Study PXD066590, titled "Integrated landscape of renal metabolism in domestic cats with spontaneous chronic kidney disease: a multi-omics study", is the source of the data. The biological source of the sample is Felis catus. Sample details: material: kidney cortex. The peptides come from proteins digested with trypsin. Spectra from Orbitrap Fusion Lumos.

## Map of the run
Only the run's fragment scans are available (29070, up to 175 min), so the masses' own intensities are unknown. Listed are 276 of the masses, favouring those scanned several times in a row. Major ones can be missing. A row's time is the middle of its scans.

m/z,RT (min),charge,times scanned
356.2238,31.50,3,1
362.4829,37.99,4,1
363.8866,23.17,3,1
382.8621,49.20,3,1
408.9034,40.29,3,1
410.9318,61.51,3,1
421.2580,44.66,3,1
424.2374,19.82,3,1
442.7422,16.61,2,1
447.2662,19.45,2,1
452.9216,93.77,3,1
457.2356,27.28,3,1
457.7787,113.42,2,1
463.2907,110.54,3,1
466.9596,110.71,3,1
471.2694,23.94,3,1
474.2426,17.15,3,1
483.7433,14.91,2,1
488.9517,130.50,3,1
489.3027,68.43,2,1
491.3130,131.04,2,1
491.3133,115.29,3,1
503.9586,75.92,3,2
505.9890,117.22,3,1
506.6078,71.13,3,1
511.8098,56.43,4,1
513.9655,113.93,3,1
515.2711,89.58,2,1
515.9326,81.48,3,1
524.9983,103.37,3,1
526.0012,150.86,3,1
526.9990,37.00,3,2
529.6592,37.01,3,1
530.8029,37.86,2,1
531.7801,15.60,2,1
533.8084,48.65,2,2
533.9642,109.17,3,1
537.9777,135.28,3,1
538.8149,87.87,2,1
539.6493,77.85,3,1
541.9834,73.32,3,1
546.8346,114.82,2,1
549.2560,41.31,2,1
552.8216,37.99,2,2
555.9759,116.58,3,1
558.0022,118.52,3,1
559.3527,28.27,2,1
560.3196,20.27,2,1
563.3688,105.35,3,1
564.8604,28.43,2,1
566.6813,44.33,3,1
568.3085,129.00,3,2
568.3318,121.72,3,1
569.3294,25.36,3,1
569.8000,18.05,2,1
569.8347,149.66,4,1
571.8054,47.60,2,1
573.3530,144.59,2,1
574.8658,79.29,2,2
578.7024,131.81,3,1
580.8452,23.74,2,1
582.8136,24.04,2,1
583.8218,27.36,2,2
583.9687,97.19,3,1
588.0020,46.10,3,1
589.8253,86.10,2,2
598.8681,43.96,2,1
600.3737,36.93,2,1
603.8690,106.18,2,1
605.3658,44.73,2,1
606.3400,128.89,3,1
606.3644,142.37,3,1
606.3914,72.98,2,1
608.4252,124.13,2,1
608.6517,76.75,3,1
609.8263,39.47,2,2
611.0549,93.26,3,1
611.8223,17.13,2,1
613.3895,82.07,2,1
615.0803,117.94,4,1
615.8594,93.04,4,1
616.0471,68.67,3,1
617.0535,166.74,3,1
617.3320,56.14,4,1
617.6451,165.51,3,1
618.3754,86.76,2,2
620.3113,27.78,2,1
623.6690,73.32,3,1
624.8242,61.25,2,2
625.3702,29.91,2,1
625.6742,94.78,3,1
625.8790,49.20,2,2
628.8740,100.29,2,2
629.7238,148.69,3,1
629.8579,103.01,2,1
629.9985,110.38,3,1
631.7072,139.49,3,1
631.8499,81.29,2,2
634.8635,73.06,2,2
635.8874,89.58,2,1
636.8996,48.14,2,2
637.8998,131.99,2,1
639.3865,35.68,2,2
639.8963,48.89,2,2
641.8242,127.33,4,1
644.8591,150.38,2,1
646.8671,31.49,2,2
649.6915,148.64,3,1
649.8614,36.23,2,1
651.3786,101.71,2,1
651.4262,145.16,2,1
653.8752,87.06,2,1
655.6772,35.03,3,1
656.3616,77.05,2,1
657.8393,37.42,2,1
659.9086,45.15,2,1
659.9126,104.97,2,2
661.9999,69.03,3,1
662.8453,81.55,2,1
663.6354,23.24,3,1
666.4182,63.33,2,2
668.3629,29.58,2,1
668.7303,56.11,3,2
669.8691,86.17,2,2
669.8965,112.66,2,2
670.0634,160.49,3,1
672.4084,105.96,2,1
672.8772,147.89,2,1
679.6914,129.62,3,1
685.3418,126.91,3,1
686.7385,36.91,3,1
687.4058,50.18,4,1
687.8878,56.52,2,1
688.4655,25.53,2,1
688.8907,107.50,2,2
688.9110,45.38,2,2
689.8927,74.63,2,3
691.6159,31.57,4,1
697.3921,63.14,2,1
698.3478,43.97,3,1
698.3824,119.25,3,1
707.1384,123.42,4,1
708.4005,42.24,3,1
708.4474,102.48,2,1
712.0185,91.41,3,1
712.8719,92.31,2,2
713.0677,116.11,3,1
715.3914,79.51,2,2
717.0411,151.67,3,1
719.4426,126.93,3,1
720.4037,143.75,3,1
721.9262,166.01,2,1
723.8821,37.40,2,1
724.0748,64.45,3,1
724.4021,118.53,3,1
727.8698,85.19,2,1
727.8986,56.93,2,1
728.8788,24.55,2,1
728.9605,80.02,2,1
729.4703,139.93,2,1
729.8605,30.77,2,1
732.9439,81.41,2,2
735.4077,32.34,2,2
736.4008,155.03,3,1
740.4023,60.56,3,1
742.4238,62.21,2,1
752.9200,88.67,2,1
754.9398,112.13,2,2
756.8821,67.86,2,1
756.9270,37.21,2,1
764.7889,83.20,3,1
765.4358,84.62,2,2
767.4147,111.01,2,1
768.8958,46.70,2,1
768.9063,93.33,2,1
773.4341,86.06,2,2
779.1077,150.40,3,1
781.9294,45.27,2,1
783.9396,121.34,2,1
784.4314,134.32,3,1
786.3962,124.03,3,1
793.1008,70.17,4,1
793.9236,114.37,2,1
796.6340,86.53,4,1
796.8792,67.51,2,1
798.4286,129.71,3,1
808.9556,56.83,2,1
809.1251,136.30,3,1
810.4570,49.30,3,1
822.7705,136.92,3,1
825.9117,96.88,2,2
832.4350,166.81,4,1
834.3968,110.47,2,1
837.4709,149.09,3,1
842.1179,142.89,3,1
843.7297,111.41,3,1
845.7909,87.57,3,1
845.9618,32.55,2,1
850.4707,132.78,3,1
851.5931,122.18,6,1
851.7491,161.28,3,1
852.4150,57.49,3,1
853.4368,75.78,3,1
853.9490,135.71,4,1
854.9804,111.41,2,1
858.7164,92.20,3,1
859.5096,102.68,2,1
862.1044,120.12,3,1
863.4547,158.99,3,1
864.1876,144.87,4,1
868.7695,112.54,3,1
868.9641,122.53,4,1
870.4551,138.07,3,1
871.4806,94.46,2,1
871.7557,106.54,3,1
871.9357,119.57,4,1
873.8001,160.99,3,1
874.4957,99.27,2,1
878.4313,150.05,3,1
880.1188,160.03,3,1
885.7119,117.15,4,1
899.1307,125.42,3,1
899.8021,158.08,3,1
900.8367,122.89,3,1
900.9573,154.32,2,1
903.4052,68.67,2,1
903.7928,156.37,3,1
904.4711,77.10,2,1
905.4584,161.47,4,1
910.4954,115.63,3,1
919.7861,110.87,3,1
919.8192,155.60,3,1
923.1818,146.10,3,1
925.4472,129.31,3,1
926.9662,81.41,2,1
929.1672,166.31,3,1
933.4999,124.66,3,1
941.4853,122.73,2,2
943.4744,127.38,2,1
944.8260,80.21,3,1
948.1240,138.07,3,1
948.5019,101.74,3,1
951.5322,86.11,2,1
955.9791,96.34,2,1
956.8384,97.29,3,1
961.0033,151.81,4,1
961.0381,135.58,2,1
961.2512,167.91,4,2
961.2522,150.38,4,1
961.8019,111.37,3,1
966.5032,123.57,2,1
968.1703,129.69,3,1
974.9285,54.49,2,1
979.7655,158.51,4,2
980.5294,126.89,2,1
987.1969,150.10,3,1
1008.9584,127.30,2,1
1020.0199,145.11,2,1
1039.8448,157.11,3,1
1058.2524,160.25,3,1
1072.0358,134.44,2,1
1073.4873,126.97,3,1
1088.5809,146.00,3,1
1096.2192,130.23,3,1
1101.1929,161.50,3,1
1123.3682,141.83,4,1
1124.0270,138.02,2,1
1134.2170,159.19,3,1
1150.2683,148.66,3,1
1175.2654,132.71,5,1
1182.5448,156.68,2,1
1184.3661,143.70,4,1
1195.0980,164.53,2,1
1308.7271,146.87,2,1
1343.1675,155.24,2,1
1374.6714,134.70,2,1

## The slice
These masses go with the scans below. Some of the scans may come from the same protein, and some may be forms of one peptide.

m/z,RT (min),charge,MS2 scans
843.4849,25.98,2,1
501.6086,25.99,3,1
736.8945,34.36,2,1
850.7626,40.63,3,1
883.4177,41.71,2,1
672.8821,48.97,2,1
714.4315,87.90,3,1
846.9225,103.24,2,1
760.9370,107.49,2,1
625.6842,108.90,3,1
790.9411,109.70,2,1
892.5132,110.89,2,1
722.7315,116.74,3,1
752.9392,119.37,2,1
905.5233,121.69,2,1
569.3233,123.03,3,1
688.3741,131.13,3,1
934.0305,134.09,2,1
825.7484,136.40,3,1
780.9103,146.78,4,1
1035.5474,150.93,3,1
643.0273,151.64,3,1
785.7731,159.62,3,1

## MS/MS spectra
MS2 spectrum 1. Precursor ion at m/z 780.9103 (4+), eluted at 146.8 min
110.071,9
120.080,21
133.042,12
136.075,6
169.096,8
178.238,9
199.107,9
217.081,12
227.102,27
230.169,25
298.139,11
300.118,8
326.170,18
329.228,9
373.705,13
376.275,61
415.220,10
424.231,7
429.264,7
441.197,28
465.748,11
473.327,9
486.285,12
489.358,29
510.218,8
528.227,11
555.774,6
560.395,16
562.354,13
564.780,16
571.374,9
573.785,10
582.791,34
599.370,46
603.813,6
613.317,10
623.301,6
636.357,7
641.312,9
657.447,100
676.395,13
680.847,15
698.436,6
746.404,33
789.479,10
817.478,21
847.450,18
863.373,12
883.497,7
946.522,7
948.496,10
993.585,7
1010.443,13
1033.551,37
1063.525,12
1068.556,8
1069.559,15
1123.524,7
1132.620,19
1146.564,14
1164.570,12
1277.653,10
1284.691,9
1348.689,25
Ions assigned: y1+ = 376.275 | y2+ = 489.358 | y3+ = 560.395 | y4+ = 657.447 | y4++ = 329.228 | y5+ = 817.478 | y6+ = 946.522 | y7+ = 1033.551 | y8+ = 1132.620 | b2+ = 429.264 | b3+ = 486.285 | b4+ = 599.370 | b5+ = 746.404 | b6+ = 847.450 | b7+ = 948.496 | b8+ = 1063.525 | b9+ = 1164.570 | b10+ = 1277.653 | b11+ = 1348.689 | b9-H2O+ = 1146.564 | b11-CH4SO+ = 1284.691 | a4+ = 571.374 | AP internal = 169.096 | PE-CO internal = 199.107 | TD internal = 217.081 | PE internal = 227.102 | APE internal = 298.139 | PEV internal = 326.170 | VDSL internal = 415.220 | PEVD internal = 441.197 | PEVDS internal = 528.227 | PEVDSL internal = 641.312 | immonium C(cam) = 133.042 | tag ion = 230.169
Ranked matches:
* [TMT6plex]-AQGIM[Oxidation]TTDTLAPEVDSLVSEC[Carbamidomethyl]PALK[TMT6plex] (confident)
From: medium-chain acyl-CoA ligase (ACSM1, A0ABI7Z394)

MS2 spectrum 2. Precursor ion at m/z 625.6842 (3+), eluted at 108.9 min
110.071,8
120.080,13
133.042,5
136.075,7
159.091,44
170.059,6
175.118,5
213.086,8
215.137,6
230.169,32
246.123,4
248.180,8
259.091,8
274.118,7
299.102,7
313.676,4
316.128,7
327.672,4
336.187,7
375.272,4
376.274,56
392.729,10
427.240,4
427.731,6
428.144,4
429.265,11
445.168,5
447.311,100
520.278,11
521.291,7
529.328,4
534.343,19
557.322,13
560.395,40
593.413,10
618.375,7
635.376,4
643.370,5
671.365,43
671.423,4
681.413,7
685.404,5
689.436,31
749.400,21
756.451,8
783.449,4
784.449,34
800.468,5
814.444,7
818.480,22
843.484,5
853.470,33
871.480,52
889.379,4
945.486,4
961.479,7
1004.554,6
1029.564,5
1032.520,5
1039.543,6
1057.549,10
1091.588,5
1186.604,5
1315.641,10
Ions assigned: y1+ = 376.274 | y2+ = 447.311 | y3+ = 560.395 | y4+ = 689.436 | y5+ = 818.480 | y6+ = 1004.554 | y7+ = 1091.588 | b2+ = 429.265 | b3+ = 557.322 | b4+ = 671.365 | b5+ = 784.449 | b6+ = 871.480 | b7+ = 1057.549 | b8+ = 1186.604 | b9+ = 1315.641 | y4-H2O+ = 671.423 | y5-H2O+ = 800.468 | b6-H2O+ = 853.470 | b7-H2O+ = 1039.543 | a3+ = 529.328 | a4+ = 643.370 | a5+ = 756.451 | a6+ = 843.484 | a7+ = 1029.564 | SW-CO internal = 246.123 | EE internal = 259.091 | SW internal = 274.118 | WE internal = 316.128 | WEE internal = 445.168 | immonium W = 159.091 | tag ion = 230.169
Ranked matches:
* [TMT6plex]-AQQNLSWEEIAK[TMT6plex] (confident)
From: 2-methoxy-6-polyprenyl-1,4-benzoquinol methylase, mitochondrial (COQ5, A0ABI8A2C8)
Probable co-eluting peptide: [TMT6plex]-YQIDPDAC[Carbamidomethyl]FSAK[TMT6plex] (3+, m/z 624.99): b2+ = 521.291 | y3+ = 534.343 | y4+ = 681.413 | b4+ = 749.400 | b6+ = 961.479 | b7+ = 1032.520

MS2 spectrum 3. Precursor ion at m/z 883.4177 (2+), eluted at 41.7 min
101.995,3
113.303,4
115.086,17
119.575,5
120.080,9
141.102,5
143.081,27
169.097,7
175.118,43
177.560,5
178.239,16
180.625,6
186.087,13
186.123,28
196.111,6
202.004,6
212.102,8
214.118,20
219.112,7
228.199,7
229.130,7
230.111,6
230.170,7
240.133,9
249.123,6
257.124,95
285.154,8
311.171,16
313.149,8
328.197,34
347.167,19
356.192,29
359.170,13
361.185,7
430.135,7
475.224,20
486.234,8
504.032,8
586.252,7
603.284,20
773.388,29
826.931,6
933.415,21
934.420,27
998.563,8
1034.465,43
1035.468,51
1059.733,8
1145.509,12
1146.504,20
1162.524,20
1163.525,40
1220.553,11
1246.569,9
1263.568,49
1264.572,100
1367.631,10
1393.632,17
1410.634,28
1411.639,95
Ions assigned: y1+ = 175.118 | y3+ = 347.167 | y4+ = 475.224 | y5+ = 603.284 | y7+ = 773.388 | y8+ = 933.415 | y9+ = 1034.465 | y10+ = 1162.524 | y11+ = 1263.568 | y12+ = 1410.634 | b2+ = 143.081 | b3+ = 257.124 | b4+ = 356.192 | y5-NH3+ = 586.252 | b5-NH3+ = 486.234 | a2+ = 115.086 | a3+ = 229.130 | a4+ = 328.197 | AN internal = 186.087 | NV-CO internal = 186.123 | TQ-H2O internal = 212.102 | NV internal = 214.118 | TQ internal = 230.111 | FT internal = 249.123 | ANV internal = 285.154 | NVF internal = 361.185 | immonium F = 120.080 | y9+ M+1 = 1035.468
Ranked matches:
* AANVFTQTC[Carbamidomethyl]GLQQGDR (confident)
From: medium-chain acyl-CoA ligase (ACSM1, A0ABI7Z394)

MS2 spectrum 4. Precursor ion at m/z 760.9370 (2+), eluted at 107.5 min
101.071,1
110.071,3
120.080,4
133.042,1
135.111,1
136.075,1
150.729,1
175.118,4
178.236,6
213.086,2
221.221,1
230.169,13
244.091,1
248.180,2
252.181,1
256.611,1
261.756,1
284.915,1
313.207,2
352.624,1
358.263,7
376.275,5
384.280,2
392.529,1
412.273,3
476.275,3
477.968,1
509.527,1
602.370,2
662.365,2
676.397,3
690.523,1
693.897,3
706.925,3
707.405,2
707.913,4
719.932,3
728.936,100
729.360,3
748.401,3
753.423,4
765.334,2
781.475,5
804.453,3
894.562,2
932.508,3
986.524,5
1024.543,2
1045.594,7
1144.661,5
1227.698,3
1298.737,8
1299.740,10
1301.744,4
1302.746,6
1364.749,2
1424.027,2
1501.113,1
Ions assigned: y1+ = 175.118 | y6+ = 676.397 | y7+ = 804.453 | y8+ = 932.508 | y10+ = 1144.661 | b2+ = 476.275 | b7+ = 1045.594 | b2-CH4SO+ = 412.273 | b5-CH4SO+ = 781.475 | b6-CH4SO+ = 894.562 | precursor-CH4SO++ = 728.936 | immonium Q = 101.071 | tag ion = 230.169
Ranked matches:
* [TMT6plex]-M[Oxidation]VLQQISTSLR (probable)
From: medium-chain acyl-CoA ligase (ACSM1, A0ABI7Z394)

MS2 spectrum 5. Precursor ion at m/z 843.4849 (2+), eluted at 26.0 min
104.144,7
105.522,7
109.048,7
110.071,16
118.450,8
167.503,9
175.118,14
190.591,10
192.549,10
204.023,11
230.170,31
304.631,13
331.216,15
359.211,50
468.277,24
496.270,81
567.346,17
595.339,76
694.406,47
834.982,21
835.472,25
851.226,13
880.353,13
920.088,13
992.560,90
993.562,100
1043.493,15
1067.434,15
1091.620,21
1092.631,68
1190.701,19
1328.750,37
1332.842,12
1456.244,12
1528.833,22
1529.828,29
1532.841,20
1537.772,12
Ions assigned: y1+ = 175.118 | y9+ = 992.560 | y10+ = 1091.620 | y11+ = 1190.701 | b1+ = 359.211 | b2+ = 496.270 | b3+ = 595.339 | b4+ = 694.406 | a1+ = 331.216 | a2+ = 468.277 | a3+ = 567.346 | immonium H = 110.071 | tag ion = 230.170 | y9+ M+1 = 993.562
Ranked matches:
* [TMT6plex]-EHVVPIVVSHNAR (probable)
From: Cadherin domain-containing protein (CDH16, A0ABI7W4K3)

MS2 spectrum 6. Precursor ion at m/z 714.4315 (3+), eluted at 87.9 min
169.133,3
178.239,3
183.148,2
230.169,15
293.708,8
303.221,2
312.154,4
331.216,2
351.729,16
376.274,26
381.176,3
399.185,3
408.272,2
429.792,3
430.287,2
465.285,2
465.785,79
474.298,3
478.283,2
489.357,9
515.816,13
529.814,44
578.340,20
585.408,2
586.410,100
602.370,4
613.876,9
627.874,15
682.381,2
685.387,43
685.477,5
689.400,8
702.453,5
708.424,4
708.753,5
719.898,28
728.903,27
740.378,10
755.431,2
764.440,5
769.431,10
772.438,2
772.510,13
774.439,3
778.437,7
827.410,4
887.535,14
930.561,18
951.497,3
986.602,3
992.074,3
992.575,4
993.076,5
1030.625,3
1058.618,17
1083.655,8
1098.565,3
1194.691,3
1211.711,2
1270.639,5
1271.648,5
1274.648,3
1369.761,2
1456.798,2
Ions assigned: y1+ = 376.274 | y2+ = 489.357 | y3+ = 586.410 | y3++ = 293.708 | y4+ = 685.477 | y5+ = 772.510 | y6+ = 887.535 | y7+ = 986.602 | y8+ = 1083.655 | y9+ = 1211.711 | b2+ = 702.453 | b2++ = 351.729 | b3++ = 408.272 | b4+ = 930.561 | b4++ = 465.785 | b5+ = 1058.618 | b5++ = 529.814 | b6++ = 578.340 | b7++ = 627.874 | b8+ = 1369.761 | b8++ = 685.387 | b9+ = 1456.798 | b9++ = 728.903 | b10++ = 778.437 | y9-NH3+ = 1194.691 | b9-H2O++ = 719.898 | b10-H2O++ = 769.431 | a5+ = 1030.625 | precursor-H2O+++ = 708.424 | precursor-NH3+++ = 708.753 | PVD internal = 312.154 | PVDS internal = 399.185 | tag ion = 230.169
Ranked matches:
* [TMT6plex]-K[TMT6plex]DLDQPVDSVPLK[TMT6plex] (confident)
From: Cadherin domain-containing protein (CDH16, A0ABI7W4K3)
Probable co-eluting peptide: [TMT6plex]-TFFDSPEK[TMT6plex] (2+, m/z 714.89): b2+ = 478.283 | y3+ = 602.370 | y4+ = 689.400 | b4+ = 740.378 | b5+ = 827.410 | y6+ = 951.497 | y7+ = 1098.565

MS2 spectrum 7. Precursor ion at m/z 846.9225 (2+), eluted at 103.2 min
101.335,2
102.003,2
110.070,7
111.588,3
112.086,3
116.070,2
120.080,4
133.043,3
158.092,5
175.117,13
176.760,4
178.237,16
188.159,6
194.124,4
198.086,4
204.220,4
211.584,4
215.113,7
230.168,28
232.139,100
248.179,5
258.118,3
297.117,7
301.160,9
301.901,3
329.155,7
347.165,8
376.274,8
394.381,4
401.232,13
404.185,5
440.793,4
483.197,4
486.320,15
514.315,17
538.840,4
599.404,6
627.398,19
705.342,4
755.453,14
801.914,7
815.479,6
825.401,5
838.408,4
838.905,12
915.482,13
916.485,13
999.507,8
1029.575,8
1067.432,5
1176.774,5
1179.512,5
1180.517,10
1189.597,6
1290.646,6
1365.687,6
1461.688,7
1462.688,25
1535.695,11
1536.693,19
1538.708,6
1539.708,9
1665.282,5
Ions assigned: y1+ = 175.117 | y2+ = 232.139 | y3+ = 347.165 | y4+ = 404.185 | y10+ = 1179.512 | b2+ = 401.232 | b3+ = 514.315 | b4+ = 627.398 | b5+ = 755.453 | b6+ = 915.482 | b11+ = 1461.688 | y1-NH3+ = 158.092 | y2-NH3+ = 215.113 | y3-H2O+ = 329.155 | a3+ = 486.320 | a4+ = 599.404 | precursor-NH3++ = 838.408 | immonium R-NH3 = 112.086 | immonium C(cam) = 133.043 | tag ion = 230.168 | b6+ M+1 = 916.485
Ranked matches:
* [TMT6plex]-GNLLQC[Carbamidomethyl]IC[Carbamidomethyl]TGN[Deamidated]GR (confident)
From: Fibronectin (FN1, A0ABI7ZSN8)

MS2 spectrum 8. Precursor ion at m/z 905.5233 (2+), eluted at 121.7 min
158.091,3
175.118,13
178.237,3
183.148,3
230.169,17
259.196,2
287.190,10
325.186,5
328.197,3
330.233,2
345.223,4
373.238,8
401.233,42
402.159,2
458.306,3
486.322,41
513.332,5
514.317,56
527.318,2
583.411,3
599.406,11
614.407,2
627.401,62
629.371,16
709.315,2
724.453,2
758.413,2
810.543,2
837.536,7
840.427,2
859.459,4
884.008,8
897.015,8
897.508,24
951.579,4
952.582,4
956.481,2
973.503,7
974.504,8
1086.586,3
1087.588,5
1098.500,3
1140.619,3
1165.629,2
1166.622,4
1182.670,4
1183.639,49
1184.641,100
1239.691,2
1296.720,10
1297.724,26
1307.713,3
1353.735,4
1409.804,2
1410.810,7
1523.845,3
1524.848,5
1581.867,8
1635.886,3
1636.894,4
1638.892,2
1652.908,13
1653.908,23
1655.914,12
Ions assigned: y1+ = 175.118 | y3+ = 345.223 | y4+ = 458.306 | y6+ = 629.371 | y7+ = 758.413 | y8+ = 859.459 | y9+ = 973.503 | y10+ = 1086.586 | y11+ = 1183.639 | y12+ = 1296.720 | y13+ = 1409.804 | y14+ = 1523.845 | b1+ = 287.190 | b2+ = 401.233 | b3+ = 514.317 | b4+ = 627.401 | b5+ = 724.453 | b6+ = 837.536 | b7+ = 951.579 | y1-NH3+ = 158.091 | y3-NH3+ = 328.197 | y9-NH3+ = 956.481 | y11-H2O+ = 1165.629 | y11-NH3+ = 1166.622 | a1+ = 259.196 | a2+ = 373.238 | a3+ = 486.322 | a4+ = 599.406 | PIN internal = 325.186 | NTEG internal = 402.159 | tag ion = 230.169 | b7+ M+1 = 952.582 | y9+ M+1 = 974.504 | y14+ M+1 = 1524.848
Ranked matches:
* [TMT6plex]-GNILPINTEGNIGIR (confident)
From: medium-chain acyl-CoA ligase (ACSM1, A0ABI7Z394)

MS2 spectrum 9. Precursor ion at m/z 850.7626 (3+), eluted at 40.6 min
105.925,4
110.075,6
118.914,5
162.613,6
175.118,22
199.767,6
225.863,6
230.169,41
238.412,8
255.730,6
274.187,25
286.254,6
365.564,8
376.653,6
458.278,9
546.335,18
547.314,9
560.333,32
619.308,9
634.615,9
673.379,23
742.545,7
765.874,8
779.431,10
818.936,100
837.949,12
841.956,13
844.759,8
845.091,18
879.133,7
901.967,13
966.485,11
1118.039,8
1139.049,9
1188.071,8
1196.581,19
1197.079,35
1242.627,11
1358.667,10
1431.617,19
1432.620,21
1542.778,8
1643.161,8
Ions assigned: y1+ = 175.118 | y2+ = 274.187 | y5+ = 619.308 | y12+ = 1431.617 | b3+ = 547.314 | b6++ = 560.333 | b8++ = 673.379 | b12++ = 901.967 | b13++ = 966.485 | b16++ = 1139.049 | precursor-H2O+++ = 844.759 | precursor-NH3+++ = 845.091 | tag ion = 230.169 | y12+ M+1 = 1432.620
Ranked matches:
* [TMT6plex]-SMVNTK[TMT6plex]PEQAEEESEEVR (probable)
From: Hsp90 co-chaperone Cdc37 (CDC37, A0ABI8AJE7)

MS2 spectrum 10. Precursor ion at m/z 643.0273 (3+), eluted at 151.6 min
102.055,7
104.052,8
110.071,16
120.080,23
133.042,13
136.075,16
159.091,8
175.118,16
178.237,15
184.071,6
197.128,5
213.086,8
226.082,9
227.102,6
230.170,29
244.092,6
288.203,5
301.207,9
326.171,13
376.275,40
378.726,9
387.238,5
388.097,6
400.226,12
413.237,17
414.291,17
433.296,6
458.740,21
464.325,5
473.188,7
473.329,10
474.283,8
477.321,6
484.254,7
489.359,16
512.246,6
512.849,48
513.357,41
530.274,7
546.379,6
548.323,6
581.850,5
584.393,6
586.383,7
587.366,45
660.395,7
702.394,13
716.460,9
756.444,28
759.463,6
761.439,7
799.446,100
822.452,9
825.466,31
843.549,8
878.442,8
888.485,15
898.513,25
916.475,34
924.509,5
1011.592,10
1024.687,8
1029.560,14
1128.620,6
Ions assigned: y1+ = 175.118 | y2+ = 288.203 | y3+ = 474.283 | y4+ = 587.366 | y5+ = 702.394 | y6+ = 799.446 | y6++ = 400.226 | y7+ = 898.513 | y8+ = 1011.592 | b1+ = 301.207 | b2+ = 414.291 | b3+ = 513.357 | b5+ = 756.444 | b6+ = 916.475 | b7+ = 1029.560 | b8+ = 1128.620 | a6+ = 888.485 | VP internal = 197.128 | PD internal = 213.086 | EN-H2O internal = 226.082 | EN internal = 244.092 | PDL internal = 326.171 | PDLW internal = 512.246 | immonium E = 102.055 | immonium C(cam) = 133.042 | immonium W = 159.091 | tag ion = 230.170
Ranked matches:
* [TMT6plex]-ALVENC[Carbamidomethyl]LVPDLWIR (confident)
From: RRM domain-containing protein (SART3, A0ABI8A6E9)

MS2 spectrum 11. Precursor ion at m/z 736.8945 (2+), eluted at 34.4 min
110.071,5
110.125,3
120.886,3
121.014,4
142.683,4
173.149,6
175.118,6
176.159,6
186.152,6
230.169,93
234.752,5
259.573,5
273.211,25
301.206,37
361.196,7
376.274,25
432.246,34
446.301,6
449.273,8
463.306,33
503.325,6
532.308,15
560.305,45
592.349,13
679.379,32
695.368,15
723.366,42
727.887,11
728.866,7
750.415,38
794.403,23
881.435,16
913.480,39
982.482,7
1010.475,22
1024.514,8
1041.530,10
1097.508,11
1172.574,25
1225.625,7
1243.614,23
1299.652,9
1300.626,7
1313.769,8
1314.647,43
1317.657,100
Ions assigned: y1+ = 376.274 | y2+ = 463.306 | y3+ = 592.349 | y4+ = 679.379 | y5+ = 750.415 | y6+ = 913.480 | y7+ = 1041.530 | y8+ = 1172.574 | b1+ = 301.206 | b2+ = 432.246 | b3+ = 560.305 | b4+ = 723.366 | b5+ = 794.403 | b6+ = 881.435 | b7+ = 1010.475 | b8+ = 1097.508 | y7-NH3+ = 1024.514 | a1+ = 273.211 | a3+ = 532.308 | a4+ = 695.368 | a7+ = 982.482 | precursor-H2O++ = 727.887 | tag ion = 230.169
Ranked matches:
* [TMT6plex]-AMQYASESK[TMT6plex] (confident)
From: Clathrin heavy chain (CLTC, A0ABI7Z5T9)

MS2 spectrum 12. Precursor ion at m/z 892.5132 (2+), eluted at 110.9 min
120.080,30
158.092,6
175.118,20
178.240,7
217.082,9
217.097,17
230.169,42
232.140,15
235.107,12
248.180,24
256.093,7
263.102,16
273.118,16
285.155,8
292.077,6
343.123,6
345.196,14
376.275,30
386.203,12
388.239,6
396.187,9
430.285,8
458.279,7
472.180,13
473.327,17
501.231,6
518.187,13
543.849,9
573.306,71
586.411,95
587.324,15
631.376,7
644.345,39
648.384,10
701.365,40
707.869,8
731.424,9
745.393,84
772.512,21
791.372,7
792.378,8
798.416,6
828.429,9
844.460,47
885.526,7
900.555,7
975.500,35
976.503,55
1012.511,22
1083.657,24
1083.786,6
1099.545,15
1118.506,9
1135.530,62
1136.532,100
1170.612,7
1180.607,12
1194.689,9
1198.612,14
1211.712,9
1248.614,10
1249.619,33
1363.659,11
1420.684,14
Against scan 6, this peptide measures about 357.26 Da lighter. Recurring here: that scan's y1+, y3+, y5+, y8+ and y9+. Moved by the same mass: that scan's b2+ to 345.196 (b1+ here), b4+ to 573.306 (b3+ here), b5+ to 701.365 (b4+ here), b8+ to 1012.511 (b7+ here), b9+ to 1099.545 (b8+ here).
Ions assigned: y1+ = 376.275 | y3+ = 586.411 | y5+ = 772.512 | y8+ = 1083.657 | y9+ = 1211.712 | b1+ = 345.196 | b2+ = 458.279 | b3+ = 573.306 | b4+ = 701.365 | b5+ = 798.416 | b7+ = 1012.511 | b8+ = 1099.545 | b9+ = 1198.612 | y9-NH3+ = 1194.689 | b9-H2O+ = 1180.607 | a2+ = 430.285 | a9+ = 1170.612 | tag ion = 230.169
Ranked matches:
* [TMT6plex]-DLDQPVDSVPLK[TMT6plex] (confident)
From: Cadherin domain-containing protein (CDH16, A0ABI7W4K3)

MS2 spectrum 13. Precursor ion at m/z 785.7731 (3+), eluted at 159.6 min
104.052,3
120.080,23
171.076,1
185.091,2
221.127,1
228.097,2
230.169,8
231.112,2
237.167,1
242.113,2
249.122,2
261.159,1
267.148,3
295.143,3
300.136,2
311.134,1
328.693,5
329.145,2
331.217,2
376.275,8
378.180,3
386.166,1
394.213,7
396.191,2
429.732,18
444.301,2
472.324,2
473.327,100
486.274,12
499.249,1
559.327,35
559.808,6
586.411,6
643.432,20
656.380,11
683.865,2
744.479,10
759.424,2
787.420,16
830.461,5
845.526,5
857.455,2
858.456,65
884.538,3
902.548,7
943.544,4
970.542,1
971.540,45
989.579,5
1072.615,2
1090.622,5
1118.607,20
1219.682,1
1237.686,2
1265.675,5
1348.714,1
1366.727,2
Ions assigned: y1+ = 376.275 | y2+ = 473.327 | y2++ = 237.167 | y3+ = 586.411 | y4+ = 643.432 | y5+ = 744.479 | y6+ = 845.526 | y7+ = 902.548 | y8+ = 989.579 | y9+ = 1090.622 | y10+ = 1237.686 | b1+ = 331.217 | b2+ = 444.301 | b3+ = 559.327 | b4+ = 656.380 | b5+ = 787.420 | b6+ = 858.456 | b7+ = 971.540 | b8+ = 1118.607 | b9+ = 1265.675 | b10+ = 1366.727 | y7-H2O+ = 884.538 | y9-H2O+ = 1072.615 | y10-H2O+ = 1219.682 | b10-H2O+ = 1348.714 | a5+ = 759.424 | a6+ = 830.461 | a7+ = 943.544 | FT-CO internal = 221.127 | FT-H2O internal = 231.112 | FT internal = 249.122 | IF internal = 261.159 | FF-CO internal = 267.148 | FF internal = 295.143 | PMA internal = 300.136 | FFT-H2O internal = 378.180 | FFT internal = 396.191 | immonium M = 104.052 | immonium F = 120.080 | tag ion = 230.169
Ranked matches:
* [TMT6plex]-TLDPMAIFFTSGTTGLPK[TMT6plex] (confident)
From: medium-chain acyl-CoA ligase (ACSM1, A0ABI7Z394)

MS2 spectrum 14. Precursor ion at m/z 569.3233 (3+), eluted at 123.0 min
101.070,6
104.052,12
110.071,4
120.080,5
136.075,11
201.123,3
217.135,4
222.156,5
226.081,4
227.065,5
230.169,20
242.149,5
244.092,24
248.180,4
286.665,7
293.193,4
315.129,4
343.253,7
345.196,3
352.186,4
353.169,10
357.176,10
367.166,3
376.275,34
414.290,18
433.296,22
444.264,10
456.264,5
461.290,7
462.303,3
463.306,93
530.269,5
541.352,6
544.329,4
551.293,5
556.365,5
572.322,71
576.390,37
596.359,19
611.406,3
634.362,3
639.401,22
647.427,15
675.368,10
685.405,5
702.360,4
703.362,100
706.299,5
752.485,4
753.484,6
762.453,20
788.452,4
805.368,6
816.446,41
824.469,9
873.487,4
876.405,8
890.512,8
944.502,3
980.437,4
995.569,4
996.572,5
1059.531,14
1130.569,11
Ions assigned: y1+ = 376.275 | y2+ = 463.306 | y3+ = 576.390 | y4+ = 647.427 | y5+ = 762.453 | y6+ = 890.512 | b1+ = 345.196 | b2+ = 444.264 | b3+ = 572.322 | b4+ = 703.362 | b5+ = 816.446 | b6+ = 944.502 | b7+ = 1059.531 | b8+ = 1130.569 | y6-NH3+ = 873.487 | a3+ = 544.329 | a4+ = 675.368 | a5+ = 788.452 | IS internal = 201.123 | LQ internal = 242.149 | QD internal = 244.092 | QDA internal = 315.129 | LQD internal = 357.176 | immonium Q = 101.070 | immonium M = 104.052 | tag ion = 230.169
Ranked matches:
* [TMT6plex]-DVQMLQDAISK[TMT6plex] (confident)
From: Hsp90 co-chaperone Cdc37 (CDC37, A0ABI8AJE7)

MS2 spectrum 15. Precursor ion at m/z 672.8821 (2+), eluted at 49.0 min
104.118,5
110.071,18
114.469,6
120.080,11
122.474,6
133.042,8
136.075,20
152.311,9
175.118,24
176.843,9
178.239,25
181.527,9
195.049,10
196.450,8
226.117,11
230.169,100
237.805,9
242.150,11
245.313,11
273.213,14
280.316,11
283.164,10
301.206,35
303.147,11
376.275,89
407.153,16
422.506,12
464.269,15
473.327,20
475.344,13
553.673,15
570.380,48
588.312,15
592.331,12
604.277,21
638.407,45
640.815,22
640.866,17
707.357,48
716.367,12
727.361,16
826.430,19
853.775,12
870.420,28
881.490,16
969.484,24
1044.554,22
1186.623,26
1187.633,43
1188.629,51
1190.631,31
Ions assigned: y1+ = 376.275 | y2+ = 475.344 | y3+ = 638.407 | y5+ = 881.490 | y6+ = 1044.554 | b1+ = 301.206 | b2+ = 464.269 | b3+ = 592.331 | b4+ = 707.357 | b5+ = 870.420 | b6+ = 969.484 | a1+ = 273.213 | YQN[Deamidated] internal = 407.153 | immonium Y = 136.075 | tag ion = 230.169
Ranked matches:
* [TMT6plex]-AYQN[Deamidated]YVK[TMT6plex] (confident)
From: Neprilysin (MME, A0ABI7WS94)

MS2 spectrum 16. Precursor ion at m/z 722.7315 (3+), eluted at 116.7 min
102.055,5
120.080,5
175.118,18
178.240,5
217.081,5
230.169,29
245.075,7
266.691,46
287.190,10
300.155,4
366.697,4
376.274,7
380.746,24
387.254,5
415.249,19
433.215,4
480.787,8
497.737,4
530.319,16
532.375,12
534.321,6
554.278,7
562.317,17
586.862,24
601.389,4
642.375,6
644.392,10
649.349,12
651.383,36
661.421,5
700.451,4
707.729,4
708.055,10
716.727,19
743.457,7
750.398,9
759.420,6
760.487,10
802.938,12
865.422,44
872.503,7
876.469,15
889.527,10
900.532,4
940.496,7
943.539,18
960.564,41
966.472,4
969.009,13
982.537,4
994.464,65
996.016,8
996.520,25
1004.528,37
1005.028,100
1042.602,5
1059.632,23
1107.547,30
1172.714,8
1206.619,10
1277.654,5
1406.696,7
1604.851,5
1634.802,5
Ions assigned: y1+ = 175.118 | y2+ = 532.375 | y2++ = 266.691 | y3+ = 661.421 | y4+ = 760.487 | y4++ = 380.746 | y5+ = 889.527 | y6+ = 960.564 | y6++ = 480.787 | y7+ = 1059.632 | y7++ = 530.319 | y8+ = 1172.714 | y8++ = 586.862 | y9++ = 651.383 | y11++ = 759.420 | y12+ = 1604.851 | y12++ = 802.938 | y13++ = 876.469 | y14++ = 940.496 | b1+ = 287.190 | b2+ = 415.249 | b3+ = 562.317 | b4+ = 649.349 | b5+ = 750.398 | b6+ = 865.422 | b7+ = 994.464 | b8+ = 1107.547 | b9+ = 1206.619 | b10+ = 1277.654 | b11+ = 1406.696 | b13+ = 1634.802 | y3-NH3+ = 644.392 | y4-NH3+ = 743.457 | y5-NH3+ = 872.503 | y6-NH3+ = 943.539 | y7-NH3+ = 1042.602 | y9-H2O++ = 642.375 | a2+ = 387.254 | a3+ = 534.321 | a7+ = 966.472 | precursor-H2O+++ = 716.727 | TD internal = 217.081 | DE internal = 245.075 | VAE internal = 300.155 | immonium E = 102.055 | immonium F = 120.080 | tag ion = 230.169
Ranked matches:
* [TMT6plex]-GQFSTDELVAEVEK[TMT6plex]R (confident)
From: Clathrin heavy chain (CLTC, A0ABI7Z5T9)

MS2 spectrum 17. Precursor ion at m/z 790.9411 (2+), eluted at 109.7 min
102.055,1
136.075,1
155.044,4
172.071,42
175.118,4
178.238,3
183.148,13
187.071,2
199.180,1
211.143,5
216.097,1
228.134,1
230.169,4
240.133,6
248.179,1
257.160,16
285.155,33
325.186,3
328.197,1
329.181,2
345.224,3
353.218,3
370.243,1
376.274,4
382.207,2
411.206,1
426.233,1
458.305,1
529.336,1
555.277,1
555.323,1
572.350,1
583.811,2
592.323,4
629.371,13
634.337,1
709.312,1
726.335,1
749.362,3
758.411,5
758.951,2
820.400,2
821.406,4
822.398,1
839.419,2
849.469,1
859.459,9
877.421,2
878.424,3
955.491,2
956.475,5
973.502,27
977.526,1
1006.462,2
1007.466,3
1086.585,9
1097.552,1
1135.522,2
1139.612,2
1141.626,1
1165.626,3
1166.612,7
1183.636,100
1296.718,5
Compared with scan 8, this peptide measures about 229.16 Da lighter. Shared peaks include scan 8's y4+, y6+, y7+, y8+, y9+, y10+, y11+ and y12+. Shifted by that mass: that scan's b2+ to 172.071, b3+ to 285.155.
Ions assigned: y1+ = 175.118 | y3+ = 345.224 | y4+ = 458.305 | y5+ = 572.350 | y6+ = 629.371 | y7+ = 758.411 | y8+ = 859.459 | y9+ = 973.502 | y10+ = 1086.585 | y11+ = 1183.636 | y11++ = 592.323 | y12+ = 1296.718 | b2+ = 172.071 | b3+ = 285.155 | y3-NH3+ = 328.197 | y5-NH3+ = 555.323 | y9-H2O+ = 955.491 | y9-NH3+ = 956.475 | y11-H2O+ = 1165.626 | y11-NH3+ = 1166.612 | y11-NH3++ = 583.811 | b2-NH3+ = 155.044 | a3+ = 257.160 | LP-CO internal = 183.148 | EG internal = 187.071 | LP internal = 211.143 | NT internal = 216.097 | NI internal = 228.134 | PIN internal = 325.186 | INT internal = 329.181 | PINT internal = 426.233 | PINTE internal = 555.277 | immonium E = 102.055
Ranked matches:
* GNILPINTEGNIGIR (confident)
From: medium-chain acyl-CoA ligase (ACSM1, A0ABI7Z394)

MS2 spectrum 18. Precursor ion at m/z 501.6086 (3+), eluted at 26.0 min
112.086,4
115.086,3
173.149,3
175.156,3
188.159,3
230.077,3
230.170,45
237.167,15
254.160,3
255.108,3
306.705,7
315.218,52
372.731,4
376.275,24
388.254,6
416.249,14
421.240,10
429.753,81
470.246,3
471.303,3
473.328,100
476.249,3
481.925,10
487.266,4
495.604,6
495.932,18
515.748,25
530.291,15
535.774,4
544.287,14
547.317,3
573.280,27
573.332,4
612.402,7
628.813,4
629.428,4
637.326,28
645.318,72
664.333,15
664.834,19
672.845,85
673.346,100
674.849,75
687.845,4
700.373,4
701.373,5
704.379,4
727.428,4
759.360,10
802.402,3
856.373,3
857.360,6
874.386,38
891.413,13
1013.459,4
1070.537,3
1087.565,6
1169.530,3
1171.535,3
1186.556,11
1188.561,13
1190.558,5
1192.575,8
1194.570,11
Ions assigned: y1+ = 376.275 | y2+ = 473.328 | y2++ = 237.167 | y3+ = 629.428 | y3++ = 315.218 | y4++ = 372.731 | y5++ = 429.753 | y6++ = 487.266 | y7+ = 1087.565 | y7++ = 544.287 | b1+ = 416.249 | b2+ = 530.291 | b3+ = 645.318 | b4+ = 759.360 | b5+ = 874.386 | b6++ = 515.748 | y3-NH3+ = 612.402 | y3-NH3++ = 306.705 | y4-NH3+ = 727.428 | y5-NH3++ = 421.240 | y7-NH3+ = 1070.537 | y7-NH3++ = 535.774 | b5-H2O+ = 856.373 | b5-NH3+ = 857.360 | b6-NH3+ = 1013.459 | a1+ = 388.254 | precursor-H2O+++ = 495.604 | precursor-NH3+++ = 495.932 | ND internal = 230.077 | RP internal = 254.160 | immonium R-NH3 = 112.086 | tag ion = 230.170
Ranked matches:
* [TMT6plex]-WNDNDRPK[TMT6plex] (confident)
From: medium-chain acyl-CoA ligase (ACSM1, A0ABI7Z394)

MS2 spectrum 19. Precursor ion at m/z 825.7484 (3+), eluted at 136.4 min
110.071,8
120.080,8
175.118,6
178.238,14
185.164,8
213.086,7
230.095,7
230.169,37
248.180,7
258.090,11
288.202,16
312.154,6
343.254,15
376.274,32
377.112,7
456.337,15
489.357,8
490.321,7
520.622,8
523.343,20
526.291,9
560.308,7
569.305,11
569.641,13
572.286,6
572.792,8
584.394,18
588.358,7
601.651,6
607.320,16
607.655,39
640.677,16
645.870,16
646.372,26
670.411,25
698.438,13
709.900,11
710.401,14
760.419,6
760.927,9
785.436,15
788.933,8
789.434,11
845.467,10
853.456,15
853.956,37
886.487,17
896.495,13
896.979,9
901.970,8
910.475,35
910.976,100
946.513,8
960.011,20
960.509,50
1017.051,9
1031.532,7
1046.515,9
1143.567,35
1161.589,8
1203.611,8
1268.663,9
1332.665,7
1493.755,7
Ions assigned: y1+ = 376.274 | y2+ = 523.343 | y3+ = 670.411 | y4+ = 785.436 | y5+ = 886.487 | y6+ = 1046.515 | y7+ = 1143.567 | y7++ = 572.286 | b1+ = 343.254 | b2+ = 456.337 | b3+ = 584.394 | b4+ = 698.438 | b5+ = 845.467 | b7+ = 1031.532 | b9+ = 1203.611 | b10+ = 1332.665 | b6-CH4SO+ = 896.495 | b10-CH4SO+ = 1268.663 | NM[Oxidation]D internal = 377.112 | immonium F = 120.080 | tag ion = 230.169 | y7++ M+1 = 572.792
Ranked matches:
* [TMT6plex]-LIQNM[Oxidation]DATAEPC[Carbamidomethyl]TDFFK[TMT6plex] (confident)
From: Neprilysin (MME, A0ABI7WS94)

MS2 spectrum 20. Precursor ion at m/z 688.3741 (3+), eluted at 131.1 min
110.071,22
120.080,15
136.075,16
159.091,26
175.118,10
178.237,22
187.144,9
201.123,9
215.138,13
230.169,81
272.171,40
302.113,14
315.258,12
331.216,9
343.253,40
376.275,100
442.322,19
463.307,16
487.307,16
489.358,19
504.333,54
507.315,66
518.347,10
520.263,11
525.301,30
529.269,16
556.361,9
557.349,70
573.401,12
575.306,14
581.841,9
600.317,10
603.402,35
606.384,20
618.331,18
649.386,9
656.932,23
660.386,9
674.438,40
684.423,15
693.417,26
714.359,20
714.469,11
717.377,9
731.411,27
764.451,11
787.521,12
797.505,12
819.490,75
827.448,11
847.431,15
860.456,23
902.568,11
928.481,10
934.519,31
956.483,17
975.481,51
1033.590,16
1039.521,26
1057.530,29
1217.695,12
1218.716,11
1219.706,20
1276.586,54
Ions assigned: y1+ = 376.275 | y2+ = 504.333 | y3+ = 603.402 | y4+ = 674.438 | y5+ = 787.521 | b1+ = 331.216 | b4+ = 618.331 | b5+ = 731.411 | b6+ = 860.456 | b7+ = 975.481 | b9+ = 1276.586 | y2-NH3+ = 487.307 | b4-H2O+ = 600.317 | immonium W = 159.091 | tag ion = 230.169
Ranked matches:
* [TMT6plex]-TEGTLEDWDIAVQK[TMT6plex] (confident)
From: RRM domain-containing protein (SART3, A0ABI8A6E9)

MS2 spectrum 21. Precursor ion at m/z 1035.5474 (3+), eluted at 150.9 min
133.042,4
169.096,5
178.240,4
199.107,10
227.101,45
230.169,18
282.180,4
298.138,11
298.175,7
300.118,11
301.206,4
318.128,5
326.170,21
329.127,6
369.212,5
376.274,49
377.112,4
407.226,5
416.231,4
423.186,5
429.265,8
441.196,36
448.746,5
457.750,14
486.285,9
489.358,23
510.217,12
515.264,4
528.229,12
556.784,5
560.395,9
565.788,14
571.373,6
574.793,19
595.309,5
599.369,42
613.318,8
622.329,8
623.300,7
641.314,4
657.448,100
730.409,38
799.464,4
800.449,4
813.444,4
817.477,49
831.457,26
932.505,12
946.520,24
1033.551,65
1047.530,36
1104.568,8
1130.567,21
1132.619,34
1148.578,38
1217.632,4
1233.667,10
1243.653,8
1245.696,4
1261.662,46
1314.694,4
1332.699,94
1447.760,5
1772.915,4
Against scan 1, the neutral mass is about 15.99 Da lighter. Recurring here: that scan's y1+, y2+, y3+, y4+, y5+, y6+, y7+ and y8+. Moved by the same mass: scan 1's b5+ to 730.409, b6+ to 831.457, b7+ to 932.505, b8+ to 1047.530, b9+ to 1148.578.
Ions assigned: y1+ = 376.274 | y2+ = 489.358 | y3+ = 560.395 | y4+ = 657.448 | y5+ = 817.477 | y6+ = 946.520 | y7+ = 1033.551 | y8+ = 1132.619 | y9+ = 1245.696 | y11+ = 1447.760 | b1+ = 301.206 | b2+ = 429.265 | b3+ = 486.285 | b4+ = 599.369 | b5+ = 730.409 | b6+ = 831.457 | b7+ = 932.505 | b8+ = 1047.530 | b9+ = 1148.578 | b10+ = 1261.662 | b11+ = 1332.699 | y5-NH3+ = 800.449 | b6-H2O+ = 813.444 | b9-H2O+ = 1130.567 | b10-H2O+ = 1243.653 | b11-H2O+ = 1314.694 | a4+ = 571.373 | a10+ = 1233.667 | AP internal = 169.096 | PE-CO internal = 199.107 | PE internal = 227.101 | LAP internal = 282.180 | APE internal = 298.138 | TTD-H2O internal = 300.118 | TTD internal = 318.128 | PEV internal = 326.170 | C[Carbamidomethyl]PA internal = 329.127 | SEC[Carbamidomethyl] internal = 377.112 | PEVD internal = 441.196 | PEVDS internal = 528.229 | PEVDSL internal = 641.314 | immonium C(cam) = 133.042 | tag ion = 230.169
Ranked matches:
* [TMT6plex]-AQGIMTTDTLAPEVDSLVSEC[Carbamidomethyl]PALK[TMT6plex] (confident)
From: medium-chain acyl-CoA ligase (ACSM1, A0ABI7Z394)

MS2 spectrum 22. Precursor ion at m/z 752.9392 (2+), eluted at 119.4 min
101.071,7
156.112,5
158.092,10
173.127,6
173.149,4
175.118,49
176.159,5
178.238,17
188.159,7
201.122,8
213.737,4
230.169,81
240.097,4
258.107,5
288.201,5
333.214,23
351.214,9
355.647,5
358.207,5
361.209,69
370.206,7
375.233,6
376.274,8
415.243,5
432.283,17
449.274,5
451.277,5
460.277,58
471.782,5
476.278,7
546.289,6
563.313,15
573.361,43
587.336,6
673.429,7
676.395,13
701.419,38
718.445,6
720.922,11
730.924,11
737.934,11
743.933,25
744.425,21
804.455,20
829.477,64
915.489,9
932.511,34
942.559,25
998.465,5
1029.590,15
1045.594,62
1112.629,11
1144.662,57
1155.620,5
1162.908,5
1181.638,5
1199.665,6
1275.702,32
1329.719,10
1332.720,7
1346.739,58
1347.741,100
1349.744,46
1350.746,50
Against scan 4, this peptide measures about 16.00 Da lighter. Recurring here: that scan's y1+, y6+, y7+, y8+ and y10+. Shifted by that mass: scan 4's b2+ to 460.277, b7+ to 1029.590.
Ions assigned: y1+ = 175.118 | y2+ = 288.201 | y3+ = 375.233 | y4+ = 476.278 | y5+ = 563.313 | y6+ = 676.395 | y7+ = 804.455 | y8+ = 932.511 | y9+ = 1045.594 | y10+ = 1144.662 | b1+ = 361.209 | b2+ = 460.277 | b3+ = 573.361 | b4+ = 701.419 | b5+ = 829.477 | b6+ = 942.559 | b7+ = 1029.590 | y1-NH3+ = 158.092 | y3-NH3+ = 358.207 | y5-NH3+ = 546.289 | y8-NH3+ = 915.489 | b8-H2O+ = 1112.629 | b9-H2O+ = 1199.665 | a1+ = 333.214 | a2+ = 432.283 | precursor-H2O++ = 743.933 | precursor-NH3++ = 744.425 | IS-CO internal = 173.127 | IS internal = 201.122 | LQQ internal = 370.206 | immonium Q = 101.071 | tag ion = 230.169
Ranked matches:
* [TMT6plex]-MVLQQISTSLR (confident)
From: medium-chain acyl-CoA ligase (ACSM1, A0ABI7Z394)

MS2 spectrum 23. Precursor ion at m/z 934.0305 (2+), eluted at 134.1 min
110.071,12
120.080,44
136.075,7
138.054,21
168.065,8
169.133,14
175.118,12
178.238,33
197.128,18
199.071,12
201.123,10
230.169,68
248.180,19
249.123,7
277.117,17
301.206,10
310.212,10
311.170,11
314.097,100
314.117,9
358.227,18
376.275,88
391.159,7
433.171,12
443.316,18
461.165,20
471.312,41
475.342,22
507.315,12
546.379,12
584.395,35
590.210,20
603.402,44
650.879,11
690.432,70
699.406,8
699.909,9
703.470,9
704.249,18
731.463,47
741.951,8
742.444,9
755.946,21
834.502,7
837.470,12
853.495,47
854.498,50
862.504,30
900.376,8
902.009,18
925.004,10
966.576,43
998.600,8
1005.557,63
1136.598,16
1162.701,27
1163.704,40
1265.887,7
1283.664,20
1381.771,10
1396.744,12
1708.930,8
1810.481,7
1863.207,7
Ions assigned: y1+ = 376.275 | y2+ = 507.315 | y5+ = 837.470 | y7+ = 1005.557 | y8+ = 1136.598 | y9+ = 1283.664 | y10+ = 1396.744 | b1+ = 301.206 | b2+ = 358.227 | b3+ = 471.312 | b4+ = 584.395 | b5+ = 731.463 | b6+ = 862.504 | a3+ = 443.316 | a5+ = 703.470 | immonium F = 120.080 | tag ion = 230.169
Ranked matches:
* [TMT6plex]-AGIIFMPATTQMK[TMT6plex] (confident)
From: medium-chain acyl-CoA ligase (ACSM1, A0ABI7Z394)

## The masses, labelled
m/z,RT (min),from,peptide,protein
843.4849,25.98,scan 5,[TMT6plex]-EHVVPIVVSHNAR,CDH16
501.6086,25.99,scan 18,[TMT6plex]-WNDNDRPK[TMT6plex],ACSM1
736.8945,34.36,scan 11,[TMT6plex]-AMQYASESK[TMT6plex],CLTC
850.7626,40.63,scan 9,[TMT6plex]-SMVNTK[TMT6plex]PEQAEEESEEVR,CDC37
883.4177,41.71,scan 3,AANVFTQTC[Carbamidomethyl]GLQQGDR,ACSM1
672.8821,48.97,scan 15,[TMT6plex]-AYQN[Deamidated]YVK[TMT6plex],MME
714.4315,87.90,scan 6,[TMT6plex]-K[TMT6plex]DLDQPVDSVPLK[TMT6plex],CDH16
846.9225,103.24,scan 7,[TMT6plex]-GNLLQC[Carbamidomethyl]IC[Carbamidomethyl]TGN[Deamidated]GR,FN1
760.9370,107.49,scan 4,[TMT6plex]-M[Oxidation]VLQQISTSLR,ACSM1
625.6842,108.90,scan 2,[TMT6plex]-AQQNLSWEEIAK[TMT6plex],COQ5
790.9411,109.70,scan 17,GNILPINTEGNIGIR,ACSM1
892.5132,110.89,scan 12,[TMT6plex]-DLDQPVDSVPLK[TMT6plex],CDH16
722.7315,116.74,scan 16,[TMT6plex]-GQFSTDELVAEVEK[TMT6plex]R,CLTC
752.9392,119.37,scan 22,[TMT6plex]-MVLQQISTSLR,ACSM1
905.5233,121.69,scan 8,[TMT6plex]-GNILPINTEGNIGIR,ACSM1
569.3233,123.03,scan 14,[TMT6plex]-DVQMLQDAISK[TMT6plex],CDC37
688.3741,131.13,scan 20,[TMT6plex]-TEGTLEDWDIAVQK[TMT6plex],SART3
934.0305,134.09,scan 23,[TMT6plex]-AGIIFMPATTQMK[TMT6plex],ACSM1
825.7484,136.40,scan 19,[TMT6plex]-LIQNM[Oxidation]DATAEPC[Carbamidomethyl]TDFFK[TMT6plex],MME
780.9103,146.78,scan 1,[TMT6plex]-AQGIM[Oxidation]TTDTLAPEVDSLVSEC[Carbamidomethyl]PALK[TMT6plex],ACSM1
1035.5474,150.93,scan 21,[TMT6plex]-AQGIMTTDTLAPEVDSLVSEC[Carbamidomethyl]PALK[TMT6plex],ACSM1
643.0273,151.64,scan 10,[TMT6plex]-ALVENC[Carbamidomethyl]LVPDLWIR,SART3
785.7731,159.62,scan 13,[TMT6plex]-TLDPMAIFFTSGTTGLPK[TMT6plex],ACSM1

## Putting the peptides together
- Scans 1, 3, 4, 8, 13, 17, 18, 21, 22 and 23: 7 peptides of medium-chain acyl-CoA ligase (ACSM1, A0ABI7Z394). These scans cover residues 40-47, 98-113, 134-146, 159-183, 217-234, 323-333 and 405-419 of its 577 residues.
- Scans 5, 6 and 12: 3 peptides of Cadherin domain-containing protein (CDH16, A0ABI7W4K3). These scans cover residues 739-751 and 814-826 of its 829 residues.
- Scans 9 and 14: 2 peptides of Hsp90 co-chaperone Cdc37 (CDC37, A0ABI8AJE7). These scans cover residues 187-204 and 373-383 of its 438 residues.
- Scans 10 and 20: 2 peptides of RRM domain-containing protein (SART3, A0ABI8A6E9). These scans cover residues 432-445 and 651-664 of its 1059 residues.
- Scans 11 and 16: 2 peptides of Clathrin heavy chain (CLTC, A0ABI7Z5T9). These scans cover residues 838-852 and 1537-1545 of its 1682 residues.
- Scans 15 and 19: 2 peptides of Neprilysin (MME, A0ABI7WS94). These scans cover residues 68-84 and 660-666 of its 749 residues.